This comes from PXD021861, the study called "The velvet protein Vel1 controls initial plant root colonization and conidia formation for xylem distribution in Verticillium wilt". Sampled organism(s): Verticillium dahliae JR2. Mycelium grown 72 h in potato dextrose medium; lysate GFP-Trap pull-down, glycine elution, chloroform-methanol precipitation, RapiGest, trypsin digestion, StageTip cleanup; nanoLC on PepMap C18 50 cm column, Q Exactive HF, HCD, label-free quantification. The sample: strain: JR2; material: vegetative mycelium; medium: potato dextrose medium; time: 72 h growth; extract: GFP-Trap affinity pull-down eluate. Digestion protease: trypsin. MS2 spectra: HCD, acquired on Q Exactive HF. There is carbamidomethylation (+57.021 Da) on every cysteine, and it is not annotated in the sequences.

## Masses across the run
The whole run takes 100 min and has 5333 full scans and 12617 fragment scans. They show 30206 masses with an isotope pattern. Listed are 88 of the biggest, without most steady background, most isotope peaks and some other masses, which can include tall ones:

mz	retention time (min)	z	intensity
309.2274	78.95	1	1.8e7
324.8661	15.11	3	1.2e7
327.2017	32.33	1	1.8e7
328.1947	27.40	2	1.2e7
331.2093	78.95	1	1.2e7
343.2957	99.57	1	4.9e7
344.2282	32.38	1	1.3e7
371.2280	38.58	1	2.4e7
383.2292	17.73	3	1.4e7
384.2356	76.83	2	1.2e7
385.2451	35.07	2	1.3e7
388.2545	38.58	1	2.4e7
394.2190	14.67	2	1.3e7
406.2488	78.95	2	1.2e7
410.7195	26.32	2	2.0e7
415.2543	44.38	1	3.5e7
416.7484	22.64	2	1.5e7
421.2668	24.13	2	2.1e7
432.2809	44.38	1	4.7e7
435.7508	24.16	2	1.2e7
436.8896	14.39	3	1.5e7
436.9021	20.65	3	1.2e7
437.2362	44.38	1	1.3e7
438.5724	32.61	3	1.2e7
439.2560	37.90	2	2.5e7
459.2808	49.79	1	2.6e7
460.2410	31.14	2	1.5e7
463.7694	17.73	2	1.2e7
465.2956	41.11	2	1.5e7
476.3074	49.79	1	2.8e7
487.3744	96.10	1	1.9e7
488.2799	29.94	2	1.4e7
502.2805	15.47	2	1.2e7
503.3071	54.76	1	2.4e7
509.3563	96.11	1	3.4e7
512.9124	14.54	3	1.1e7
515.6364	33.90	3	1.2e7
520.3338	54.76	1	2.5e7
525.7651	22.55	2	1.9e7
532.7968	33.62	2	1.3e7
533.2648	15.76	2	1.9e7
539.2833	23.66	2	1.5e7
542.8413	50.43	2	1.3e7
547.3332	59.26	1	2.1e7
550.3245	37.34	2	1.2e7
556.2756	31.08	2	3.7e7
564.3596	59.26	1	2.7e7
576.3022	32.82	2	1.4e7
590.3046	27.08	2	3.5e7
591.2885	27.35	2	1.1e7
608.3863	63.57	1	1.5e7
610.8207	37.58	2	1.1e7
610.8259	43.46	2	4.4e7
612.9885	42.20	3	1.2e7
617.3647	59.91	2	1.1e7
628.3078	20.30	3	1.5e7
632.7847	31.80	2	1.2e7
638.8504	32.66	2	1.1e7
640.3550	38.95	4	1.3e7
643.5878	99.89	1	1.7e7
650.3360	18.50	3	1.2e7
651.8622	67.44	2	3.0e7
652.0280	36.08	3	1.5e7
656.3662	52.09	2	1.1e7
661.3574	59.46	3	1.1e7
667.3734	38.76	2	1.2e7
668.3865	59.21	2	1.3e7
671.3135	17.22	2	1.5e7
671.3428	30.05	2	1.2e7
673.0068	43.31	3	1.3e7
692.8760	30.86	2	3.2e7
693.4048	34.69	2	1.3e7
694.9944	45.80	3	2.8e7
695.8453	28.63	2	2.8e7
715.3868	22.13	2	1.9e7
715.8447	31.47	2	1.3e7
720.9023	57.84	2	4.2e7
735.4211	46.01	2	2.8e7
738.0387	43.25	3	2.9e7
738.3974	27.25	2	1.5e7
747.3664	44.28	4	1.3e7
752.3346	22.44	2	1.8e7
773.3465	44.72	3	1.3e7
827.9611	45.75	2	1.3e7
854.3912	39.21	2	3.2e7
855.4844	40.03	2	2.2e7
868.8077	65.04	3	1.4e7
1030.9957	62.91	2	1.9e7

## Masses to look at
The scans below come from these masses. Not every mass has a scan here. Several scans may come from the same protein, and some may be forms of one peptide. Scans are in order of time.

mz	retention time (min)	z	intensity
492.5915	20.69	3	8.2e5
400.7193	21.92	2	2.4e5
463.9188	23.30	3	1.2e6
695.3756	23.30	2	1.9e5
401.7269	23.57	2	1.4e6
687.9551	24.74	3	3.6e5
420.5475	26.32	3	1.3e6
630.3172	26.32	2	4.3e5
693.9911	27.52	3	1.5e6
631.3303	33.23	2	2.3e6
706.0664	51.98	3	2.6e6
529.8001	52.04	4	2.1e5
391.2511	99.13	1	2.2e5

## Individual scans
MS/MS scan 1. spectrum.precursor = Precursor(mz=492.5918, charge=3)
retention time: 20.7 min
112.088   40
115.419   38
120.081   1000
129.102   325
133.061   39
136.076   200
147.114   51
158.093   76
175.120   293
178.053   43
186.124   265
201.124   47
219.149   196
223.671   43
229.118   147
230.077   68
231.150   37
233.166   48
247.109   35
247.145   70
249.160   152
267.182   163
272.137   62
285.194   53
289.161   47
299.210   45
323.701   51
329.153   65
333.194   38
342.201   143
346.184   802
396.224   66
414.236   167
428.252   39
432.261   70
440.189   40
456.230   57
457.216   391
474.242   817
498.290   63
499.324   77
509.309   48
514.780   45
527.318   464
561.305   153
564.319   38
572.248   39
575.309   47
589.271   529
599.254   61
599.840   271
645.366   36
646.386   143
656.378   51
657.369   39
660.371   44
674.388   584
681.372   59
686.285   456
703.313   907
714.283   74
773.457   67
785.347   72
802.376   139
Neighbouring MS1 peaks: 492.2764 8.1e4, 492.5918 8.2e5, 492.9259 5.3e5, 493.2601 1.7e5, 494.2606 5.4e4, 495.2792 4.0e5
Peptide candidates:
* GKVEIFVNDQGNR (confident)
Protein: Endoplasmic reticulum chaperone BiP (BJF96_g2761, A0AA44WLV1)
Peaks accounted for:
y1 +R	175.120
y2 +N	289.161
y3 +G	346.184
y4 +Q	474.242
y5 +D	589.271
y6 +N	703.313
y7 +V	802.376
b2 +GK	186.124
b3 +V	285.194
b4 +E	414.236
b5 +I	527.318
b6 +F	674.388
b7 +V	773.457
y1-NH3	158.093
y2-NH3	272.137
y3-NH3	329.153
y4-H2O	456.230
y4-NH3	457.216
y5-NH3	572.248
y6-NH3	686.285
y7-NH3	785.347
b3-H2O	267.182
b4-H2O	396.224
b5-H2O	509.309
b6-H2O	656.378
b6-NH3	657.369
a5	499.324
internal VE-CO	201.124
internal FV-CO	219.149
internal VE	229.118
internal ND	230.077
internal FV	247.145
internal VEI	342.201
Imm-R-NH3	112.088
Imm-F	120.081

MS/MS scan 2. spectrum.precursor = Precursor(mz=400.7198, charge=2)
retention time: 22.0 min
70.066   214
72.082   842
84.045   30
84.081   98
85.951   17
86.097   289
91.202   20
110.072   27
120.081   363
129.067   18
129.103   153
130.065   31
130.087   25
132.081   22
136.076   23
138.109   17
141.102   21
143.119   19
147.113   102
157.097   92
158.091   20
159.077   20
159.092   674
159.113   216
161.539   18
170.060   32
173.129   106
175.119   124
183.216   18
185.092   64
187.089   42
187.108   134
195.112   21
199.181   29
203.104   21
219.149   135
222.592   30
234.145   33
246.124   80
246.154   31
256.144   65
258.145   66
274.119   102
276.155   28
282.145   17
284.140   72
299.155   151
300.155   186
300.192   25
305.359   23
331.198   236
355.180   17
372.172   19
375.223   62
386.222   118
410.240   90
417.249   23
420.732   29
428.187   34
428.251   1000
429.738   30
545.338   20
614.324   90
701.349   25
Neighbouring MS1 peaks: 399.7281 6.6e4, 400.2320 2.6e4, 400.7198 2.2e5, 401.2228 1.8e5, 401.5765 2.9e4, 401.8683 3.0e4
Peptide candidates:
* VSWPPSK (confident)
Protein: Enoyl reductase (ER) domain-containing protein (BJF96_g212, A0A2J8F1L9)
Peaks accounted for:
y1 +K	147.113
y2 +S	234.145
y3 +P	331.198
y4 +P	428.251
y5 +W	614.324
b2 +VS	187.108
y1-H2O	129.103
y1-NH3	130.087
y4-H2O	410.240
y5-NH3++	299.155
b3-H2O	355.180
a2	159.113
internal PS-CO	157.097
internal PS	185.092
internal PP	195.112
internal SW-CO	246.124
internal WP-CO	256.144
internal SW	274.119
internal PPS	282.145
internal WP	284.140
Imm-P	70.066
Imm-V	72.082
Imm-K-NH3	84.081
Imm-W	159.092

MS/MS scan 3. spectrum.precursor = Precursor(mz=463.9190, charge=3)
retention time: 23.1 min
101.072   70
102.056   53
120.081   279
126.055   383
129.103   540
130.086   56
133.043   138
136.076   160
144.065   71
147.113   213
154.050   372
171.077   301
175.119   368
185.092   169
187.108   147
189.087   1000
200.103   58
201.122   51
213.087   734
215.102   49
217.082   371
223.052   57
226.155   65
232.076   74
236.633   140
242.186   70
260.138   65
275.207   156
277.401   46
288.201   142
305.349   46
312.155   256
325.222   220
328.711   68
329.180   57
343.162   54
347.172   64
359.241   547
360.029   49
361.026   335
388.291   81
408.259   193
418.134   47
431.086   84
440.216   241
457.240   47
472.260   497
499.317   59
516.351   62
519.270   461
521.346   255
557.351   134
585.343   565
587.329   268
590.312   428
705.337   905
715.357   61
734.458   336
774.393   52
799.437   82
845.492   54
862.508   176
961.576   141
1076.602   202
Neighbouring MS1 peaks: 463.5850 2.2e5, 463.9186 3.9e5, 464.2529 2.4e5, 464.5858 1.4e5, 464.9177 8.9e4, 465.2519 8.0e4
Peptide candidates:
* SEPDVQFAQLKK (confident)
Protein: Enoyl reductase (ER) domain-containing protein (BJF96_g212, A0A2J8F1L9)
Peaks accounted for:
y1 +K	147.113
y2 +K	275.207
y3 +L	388.291
y4 +Q	516.351
y6 +FA	734.458
y7 +Q	862.508
y8 +V	961.576
y9 +D	1076.602
y10++ +P	587.329
b2 +SE	217.082
y1-H2O	129.103
y1-NH3	130.086
y4-NH3	499.317
y7-NH3	845.492
a2	189.087
internal PDV	312.155
internal DVQ	343.162
internal QFA	347.172
internal PDVQ	440.216
Imm-Q	101.072
Imm-E	102.056
Imm-F	120.081

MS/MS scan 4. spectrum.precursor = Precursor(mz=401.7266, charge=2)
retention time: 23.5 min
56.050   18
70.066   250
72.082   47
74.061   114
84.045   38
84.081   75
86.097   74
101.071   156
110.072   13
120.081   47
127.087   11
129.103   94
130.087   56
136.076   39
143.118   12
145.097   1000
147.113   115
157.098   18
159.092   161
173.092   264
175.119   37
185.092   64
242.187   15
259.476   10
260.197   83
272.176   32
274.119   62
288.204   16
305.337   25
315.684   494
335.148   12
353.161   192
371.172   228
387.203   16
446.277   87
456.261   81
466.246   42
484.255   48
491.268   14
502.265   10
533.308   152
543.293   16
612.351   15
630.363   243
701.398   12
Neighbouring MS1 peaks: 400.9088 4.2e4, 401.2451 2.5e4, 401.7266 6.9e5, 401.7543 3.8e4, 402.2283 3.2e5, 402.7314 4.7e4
Peptide candidates:
* TAPSWLK (confident)
Protein: Small ribosomal subunit protein uS15 N-terminal domain-containing protein (BJF96_g7501, A0A2J8EFI2)
Peaks accounted for:
y1 +K	147.113
y2 +L	260.197
y3 +W	446.277
y4 +S	533.308
y5 +P	630.363
y5++	315.684
y6 +A	701.398
b2 +TA	173.092
y1-H2O	129.103
y1-NH3	130.087
y2-H2O	242.187
y5-H2O	612.351
a1	74.061
a2	145.097
internal PS-CO	157.098
internal PS	185.092
internal SW	274.119
internal PSW-H2O	353.161
internal PSW	371.172
internal SWL	387.203
internal PSWL	484.255
Imm-P	70.066
Imm-K-NH3	84.081
Imm-L/I	86.097
Imm-W	159.092

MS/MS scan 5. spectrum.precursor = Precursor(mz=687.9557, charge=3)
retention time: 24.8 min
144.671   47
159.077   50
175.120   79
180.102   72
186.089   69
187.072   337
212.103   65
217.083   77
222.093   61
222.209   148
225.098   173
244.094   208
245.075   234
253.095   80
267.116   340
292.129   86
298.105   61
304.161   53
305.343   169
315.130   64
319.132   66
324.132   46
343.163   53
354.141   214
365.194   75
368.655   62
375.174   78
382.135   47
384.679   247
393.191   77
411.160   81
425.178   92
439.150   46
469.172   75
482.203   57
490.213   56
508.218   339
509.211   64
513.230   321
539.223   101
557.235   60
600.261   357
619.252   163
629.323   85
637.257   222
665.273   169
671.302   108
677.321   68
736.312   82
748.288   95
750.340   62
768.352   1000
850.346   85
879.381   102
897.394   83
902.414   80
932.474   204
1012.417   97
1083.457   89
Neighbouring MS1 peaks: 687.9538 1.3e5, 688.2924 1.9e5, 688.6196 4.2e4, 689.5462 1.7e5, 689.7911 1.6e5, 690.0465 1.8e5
Peptide candidates:
* MYQGAGGAGGEADEPASHDEL (confident)
Protein: Endoplasmic reticulum chaperone BiP (BJF96_g2761, A0AA44WLV1)
Peaks accounted for:
y4	513.230
y5 +S	600.261
y6 +A	671.302
y7 +P	768.352
y7++	384.679
y8 +E	897.394
y9 +D	1012.417
y10 +A	1083.457
b7	665.273
b8 +A	736.312
b10 +GG	850.346
y7-H2O	750.340
y8-H2O	879.381
a2	267.116
internal GAG	186.089
internal GGE	244.094
internal AGGE	315.130
internal HDE	382.135
internal PASH	393.191
internal ASHD	411.160
internal PASHD	508.218
internal PASHDE	637.257

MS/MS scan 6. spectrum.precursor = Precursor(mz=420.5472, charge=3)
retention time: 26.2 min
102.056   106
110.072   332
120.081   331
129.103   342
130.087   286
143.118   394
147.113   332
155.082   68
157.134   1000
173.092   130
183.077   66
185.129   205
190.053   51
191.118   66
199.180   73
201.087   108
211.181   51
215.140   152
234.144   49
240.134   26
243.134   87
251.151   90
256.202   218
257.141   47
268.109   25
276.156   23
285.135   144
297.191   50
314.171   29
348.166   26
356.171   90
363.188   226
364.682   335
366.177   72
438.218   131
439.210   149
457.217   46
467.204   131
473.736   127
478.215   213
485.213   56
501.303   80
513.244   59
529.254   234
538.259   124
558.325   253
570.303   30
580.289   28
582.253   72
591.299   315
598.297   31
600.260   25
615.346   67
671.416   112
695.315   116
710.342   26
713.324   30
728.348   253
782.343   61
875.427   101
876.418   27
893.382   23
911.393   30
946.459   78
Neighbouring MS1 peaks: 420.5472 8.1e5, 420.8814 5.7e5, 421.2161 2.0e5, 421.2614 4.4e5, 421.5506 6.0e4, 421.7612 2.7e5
Peptide candidates:
* ALEAFHLDSEK (confident)
Protein: Serine hydroxymethyltransferase (BJF96_g4155, A0A2J8F664)
Peaks accounted for:
y1 +K	147.113
y2 +E	276.156
y3 +S	363.188
y4 +D	478.215
y5 +L	591.299
y6++ +H	364.682
y7 +F	875.427
y7++	438.218
y8 +A	946.459
y8++	473.736
y9++ +E	538.259
b2 +AL	185.129
b3 +E	314.171
y1-H2O	129.103
y1-NH3	130.087
y3-H2O++	173.092
y6-H2O	710.342
y6-NH3++	356.171
y9-H2O++	529.254
a2	157.134
internal EA-H2O	183.077
internal EA	201.087
internal LE-CO	215.140
internal LE	243.134
internal HL	251.151
internal FH-CO	257.141
internal FH	285.135
internal HLD	366.177
internal EAFH	485.213
internal FHLD	513.244
Imm-E	102.056
Imm-H	110.072
Imm-F	120.081

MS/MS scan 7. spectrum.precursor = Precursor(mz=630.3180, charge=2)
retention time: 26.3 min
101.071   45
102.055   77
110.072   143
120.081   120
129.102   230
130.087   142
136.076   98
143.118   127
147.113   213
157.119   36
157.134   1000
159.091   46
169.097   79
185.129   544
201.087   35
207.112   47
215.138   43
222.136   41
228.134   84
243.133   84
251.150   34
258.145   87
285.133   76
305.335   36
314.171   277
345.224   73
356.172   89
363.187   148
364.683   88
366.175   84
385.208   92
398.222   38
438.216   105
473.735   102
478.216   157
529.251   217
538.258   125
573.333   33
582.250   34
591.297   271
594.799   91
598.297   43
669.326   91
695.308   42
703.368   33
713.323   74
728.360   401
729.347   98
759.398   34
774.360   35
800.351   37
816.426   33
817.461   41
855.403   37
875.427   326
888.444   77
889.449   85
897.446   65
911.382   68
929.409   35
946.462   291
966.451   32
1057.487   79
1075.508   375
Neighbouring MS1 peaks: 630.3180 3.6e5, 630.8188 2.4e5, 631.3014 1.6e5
The same neutral mass as scan 6, in a different charge state and at about the same time. Recurring here: that scan's y4, y5, y6++, y7, y7++, y8, y8++ and y9++.
Peptide candidates:
* ALEAFHLDSEK (confident)
Protein: Serine hydroxymethyltransferase (BJF96_g4155, A0A2J8F664)
Peaks accounted for:
y1 +K	147.113
y3 +SE	363.187
y4 +D	478.216
y5 +L	591.297
y6 +H	728.360
y6++	364.683
y7 +F	875.427
y7++	438.216
y8 +A	946.462
y8++	473.735
y9 +E	1075.508
y9++	538.258
y10++ +L	594.799
b2 +AL	185.129
b3 +E	314.171
b4 +A	385.208
b8	897.446
y1-H2O	129.102
y1-NH3	130.087
y2-H2O	258.145
y6-NH3++	356.172
y9-H2O	1057.487
y9-H2O++	529.251
a2	157.134
internal EA	201.087
internal LE-CO	215.138
internal LE	243.133
internal HL	251.150
internal FH	285.133
internal HLD	366.175
internal FHL	398.222
Imm-E	102.055
Imm-H	110.072
Imm-F	120.081

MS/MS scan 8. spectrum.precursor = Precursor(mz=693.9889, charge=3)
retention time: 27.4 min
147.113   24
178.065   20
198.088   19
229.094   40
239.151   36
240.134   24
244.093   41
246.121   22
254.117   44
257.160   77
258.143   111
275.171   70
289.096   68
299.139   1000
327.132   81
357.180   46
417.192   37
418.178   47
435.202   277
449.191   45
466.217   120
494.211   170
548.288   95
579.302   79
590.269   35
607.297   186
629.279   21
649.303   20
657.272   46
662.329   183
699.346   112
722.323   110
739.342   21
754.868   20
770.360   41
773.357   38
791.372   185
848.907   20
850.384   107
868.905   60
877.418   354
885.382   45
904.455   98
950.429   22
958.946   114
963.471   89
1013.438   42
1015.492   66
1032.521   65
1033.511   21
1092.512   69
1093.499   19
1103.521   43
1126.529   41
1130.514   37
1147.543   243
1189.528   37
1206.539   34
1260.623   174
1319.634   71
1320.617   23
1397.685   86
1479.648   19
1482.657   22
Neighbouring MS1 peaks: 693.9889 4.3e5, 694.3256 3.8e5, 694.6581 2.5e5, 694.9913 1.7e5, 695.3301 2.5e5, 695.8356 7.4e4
Peptide candidates:
* YYGGNQHIDQIENLCQK (confident)
Protein: Serine hydroxymethyltransferase (BJF96_g4155, A0A2J8F664)
Peaks accounted for:
y1 +K	147.113
y2 +Q	275.171
y3 +C	435.202
y4 +L	548.288
y5 +N	662.329
y6 +E	791.372
y7 +I	904.455
y8 +Q	1032.521
y9 +D	1147.543
y10 +I	1260.623
y11 +H	1397.685
y11++	699.346
y14++ +GNQ	848.907
y15++ +G	877.418
y16++ +Y	958.946
b2 +YY	327.132
y2-H2O	257.160
y2-NH3	258.143
y3-H2O	417.192
y3-NH3	418.178
y6-H2O	773.357
y8-NH3	1015.492
y9-NH3	1130.514
y12-NH3++	754.868
y15-NH3++	868.905
y16-NH3++	950.429
a2	299.139
internal GGN	229.094
internal DQ	244.093
internal CQ	289.096

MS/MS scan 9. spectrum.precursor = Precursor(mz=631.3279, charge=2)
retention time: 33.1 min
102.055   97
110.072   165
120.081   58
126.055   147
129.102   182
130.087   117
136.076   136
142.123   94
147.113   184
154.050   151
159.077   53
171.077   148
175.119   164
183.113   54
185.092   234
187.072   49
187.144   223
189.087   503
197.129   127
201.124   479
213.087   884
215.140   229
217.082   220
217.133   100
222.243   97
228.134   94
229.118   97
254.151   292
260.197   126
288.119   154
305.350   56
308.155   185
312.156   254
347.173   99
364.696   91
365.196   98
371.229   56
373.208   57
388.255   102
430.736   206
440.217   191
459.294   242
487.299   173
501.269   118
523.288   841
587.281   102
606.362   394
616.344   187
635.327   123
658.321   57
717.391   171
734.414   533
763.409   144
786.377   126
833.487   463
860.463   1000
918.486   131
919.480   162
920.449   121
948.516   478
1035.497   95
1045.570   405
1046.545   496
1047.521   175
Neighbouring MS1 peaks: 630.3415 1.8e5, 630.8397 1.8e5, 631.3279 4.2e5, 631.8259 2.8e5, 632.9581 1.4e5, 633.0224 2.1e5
Compared with scan 3, the neutral mass is about 128.09 Da lighter. Recurring here: scan 3's b2 and y1. Moved by the same mass: that scan's y3 to 260.197 (y2 here), y4 to 388.255 (y3 here), y6 to 606.362 (y5 here), y7 to 734.414 (y6 here), y8 to 833.487 (y7 here).
Peptide candidates:
* SEPDVQFAQLK (confident)
Protein: Enoyl reductase (ER) domain-containing protein (BJF96_g212, A0A2J8F1L9)
Peaks accounted for:
y1 +K	147.113
y2 +L	260.197
y3 +Q	388.255
y4 +A	459.294
y5 +F	606.362
y6 +Q	734.414
y7 +V	833.487
y8 +D	948.516
y9 +P	1045.570
y9++	523.288
b2 +SE	217.082
y1-H2O	129.102
y1-NH3	130.087
y3-NH3	371.229
y6-NH3	717.391
a2	189.087
internal PDV	312.156
internal QFA	347.173
internal PDVQ	440.217
internal PDVQF	587.281
internal PDVQFA	658.321
Imm-E	102.055
Imm-F	120.081

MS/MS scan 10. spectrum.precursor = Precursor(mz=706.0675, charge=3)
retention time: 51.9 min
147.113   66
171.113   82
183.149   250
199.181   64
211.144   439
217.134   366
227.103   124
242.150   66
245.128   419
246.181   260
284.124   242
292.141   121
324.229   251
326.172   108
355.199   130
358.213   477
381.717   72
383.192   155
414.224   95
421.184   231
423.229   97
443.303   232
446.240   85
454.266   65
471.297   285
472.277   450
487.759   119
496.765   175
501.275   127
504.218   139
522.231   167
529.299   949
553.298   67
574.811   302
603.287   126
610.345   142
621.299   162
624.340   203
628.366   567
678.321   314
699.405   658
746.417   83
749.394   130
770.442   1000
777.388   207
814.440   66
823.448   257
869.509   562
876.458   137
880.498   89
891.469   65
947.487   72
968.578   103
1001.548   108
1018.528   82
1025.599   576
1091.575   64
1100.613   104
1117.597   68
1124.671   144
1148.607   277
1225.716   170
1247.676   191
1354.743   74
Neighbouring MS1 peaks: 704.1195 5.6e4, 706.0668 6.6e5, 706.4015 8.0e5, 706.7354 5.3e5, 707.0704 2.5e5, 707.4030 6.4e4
Peptide candidates:
* FPLIPGHETVGVVAAVGPEVK (confident)
Protein: Enoyl reductase (ER) domain-containing protein (BJF96_g212, A0A2J8F1L9)
Peaks accounted for:
y1 +K	147.113
y2 +V	246.181
y4 +PE	472.277
y5 +G	529.299
y6 +V	628.366
y7 +A	699.405
y8 +A	770.442
y9 +V	869.509
y10 +V	968.578
y11 +G	1025.599
y12 +V	1124.671
y13 +T	1225.716
y15++ +HE	746.417
y17++ +PG	823.448
b2 +FP	245.128
b3 +L	358.213
b4 +I	471.297
b7++ +PGH	381.717
b8 +E	891.469
b8++	446.240
b9++ +T	496.765
b11 +VG	1148.607
b11++	574.811
b12 +V	1247.676
b12++	624.340
y4-H2O	454.266
y17-H2O++	814.440
b9-H2O++	487.759
a2	217.134
a4	443.303
internal VA	171.113
internal PL-CO	183.149
internal PL	211.144
internal PE	227.103
internal VAA	242.150
internal GPE	284.124
internal PGH	292.141
internal PLI	324.229
internal PEV	326.172
internal VGPE	383.192
internal PGHE	421.184
internal PGHET	522.231
internal PGHETV	621.299

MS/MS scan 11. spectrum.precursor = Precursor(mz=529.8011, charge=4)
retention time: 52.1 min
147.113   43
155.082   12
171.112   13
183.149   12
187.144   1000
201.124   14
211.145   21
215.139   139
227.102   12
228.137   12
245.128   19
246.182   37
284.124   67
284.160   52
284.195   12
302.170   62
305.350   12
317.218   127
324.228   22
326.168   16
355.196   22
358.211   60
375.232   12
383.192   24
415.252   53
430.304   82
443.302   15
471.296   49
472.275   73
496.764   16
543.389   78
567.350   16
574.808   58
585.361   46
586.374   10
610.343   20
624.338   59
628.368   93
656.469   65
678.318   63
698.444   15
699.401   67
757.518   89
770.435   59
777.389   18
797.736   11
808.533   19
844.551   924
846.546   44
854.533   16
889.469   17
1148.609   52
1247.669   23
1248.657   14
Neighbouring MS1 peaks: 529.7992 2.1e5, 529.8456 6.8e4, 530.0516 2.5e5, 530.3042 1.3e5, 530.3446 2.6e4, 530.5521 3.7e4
The same neutral mass as scan 10, in a different charge state and at about the same time. The peaks in common include scan 10's b12, b12++, y1, y2, y4, y6, y7 and y8.
Peptide candidates:
* FPLIPGHETVGVVAAVGPEVK (confident)
Protein: Enoyl reductase (ER) domain-containing protein (BJF96_g212, A0A2J8F1L9)
Peaks accounted for:
y1 +K	147.113
y2 +V	246.182
y4 +PE	472.275
y6 +VG	628.368
y7 +A	699.401
y8 +A	770.435
b2 +FP	245.128
b3 +L	358.211
b4 +I	471.296
b9++	496.764
b11 +VG	1148.609
b11++	574.808
b12 +V	1247.669
b12++	624.338
a4	443.302
Probably co-isolated: TISTLLIGLK (2+, m/z 529.85): b2 215.139, b3 302.170, y3 317.218, y4 430.304, y5 543.389, y6 656.469, y7 757.518, y8 844.551

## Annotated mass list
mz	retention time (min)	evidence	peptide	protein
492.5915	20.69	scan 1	GKVEIFVNDQGNR	Endoplasmic reticulum chaperone BiP (A0AA44WLV1)
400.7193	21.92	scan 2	VSWPPSK	Enoyl reductase (ER) domain-containing protein (A0A2J8F1L9)
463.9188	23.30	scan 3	SEPDVQFAQLKK	Enoyl reductase (ER) domain-containing protein (A0A2J8F1L9)
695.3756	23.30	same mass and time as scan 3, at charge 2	SEPDVQFAQLKK	Enoyl reductase (ER) domain-containing protein (A0A2J8F1L9)
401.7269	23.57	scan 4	TAPSWLK	Small ribosomal subunit protein uS15 N-terminal domain-containing protein (A0A2J8EFI2)
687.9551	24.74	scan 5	MYQGAGGAGGEADEPASHDEL	Endoplasmic reticulum chaperone BiP (A0AA44WLV1)
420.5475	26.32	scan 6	ALEAFHLDSEK	Serine hydroxymethyltransferase (A0A2J8F664)
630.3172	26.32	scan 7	ALEAFHLDSEK	Serine hydroxymethyltransferase (A0A2J8F664)
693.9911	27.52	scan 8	YYGGNQHIDQIENLCQK	Serine hydroxymethyltransferase (A0A2J8F664)
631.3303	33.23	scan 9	SEPDVQFAQLK	Enoyl reductase (ER) domain-containing protein (A0A2J8F1L9)
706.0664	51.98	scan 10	FPLIPGHETVGVVAAVGPEVK	Enoyl reductase (ER) domain-containing protein (A0A2J8F1L9)
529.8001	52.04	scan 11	FPLIPGHETVGVVAAVGPEVK	Enoyl reductase (ER) domain-containing protein (A0A2J8F1L9)
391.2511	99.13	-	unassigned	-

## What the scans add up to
- Scans 1 and 5: 2 peptides of Endoplasmic reticulum chaperone BiP (BJF96_g2761, A0AA44WLV1). These scans cover residues 60-72 and 646-666 of its 666 residues.
- Scans 2, 3, 9, 10 and 11: 4 peptides of Enoyl reductase (ER) domain-containing protein (BJF96_g212, A0A2J8F1L9). These scans cover residues 59-79, 221-232 and 276-282 of its 352 residues.
- Scans 6, 7 and 8: 2 peptides of Serine hydroxymethyltransferase (BJF96_g4155, A0A2J8F664). These scans cover residues 78-94 and 96-106 of its 483 residues.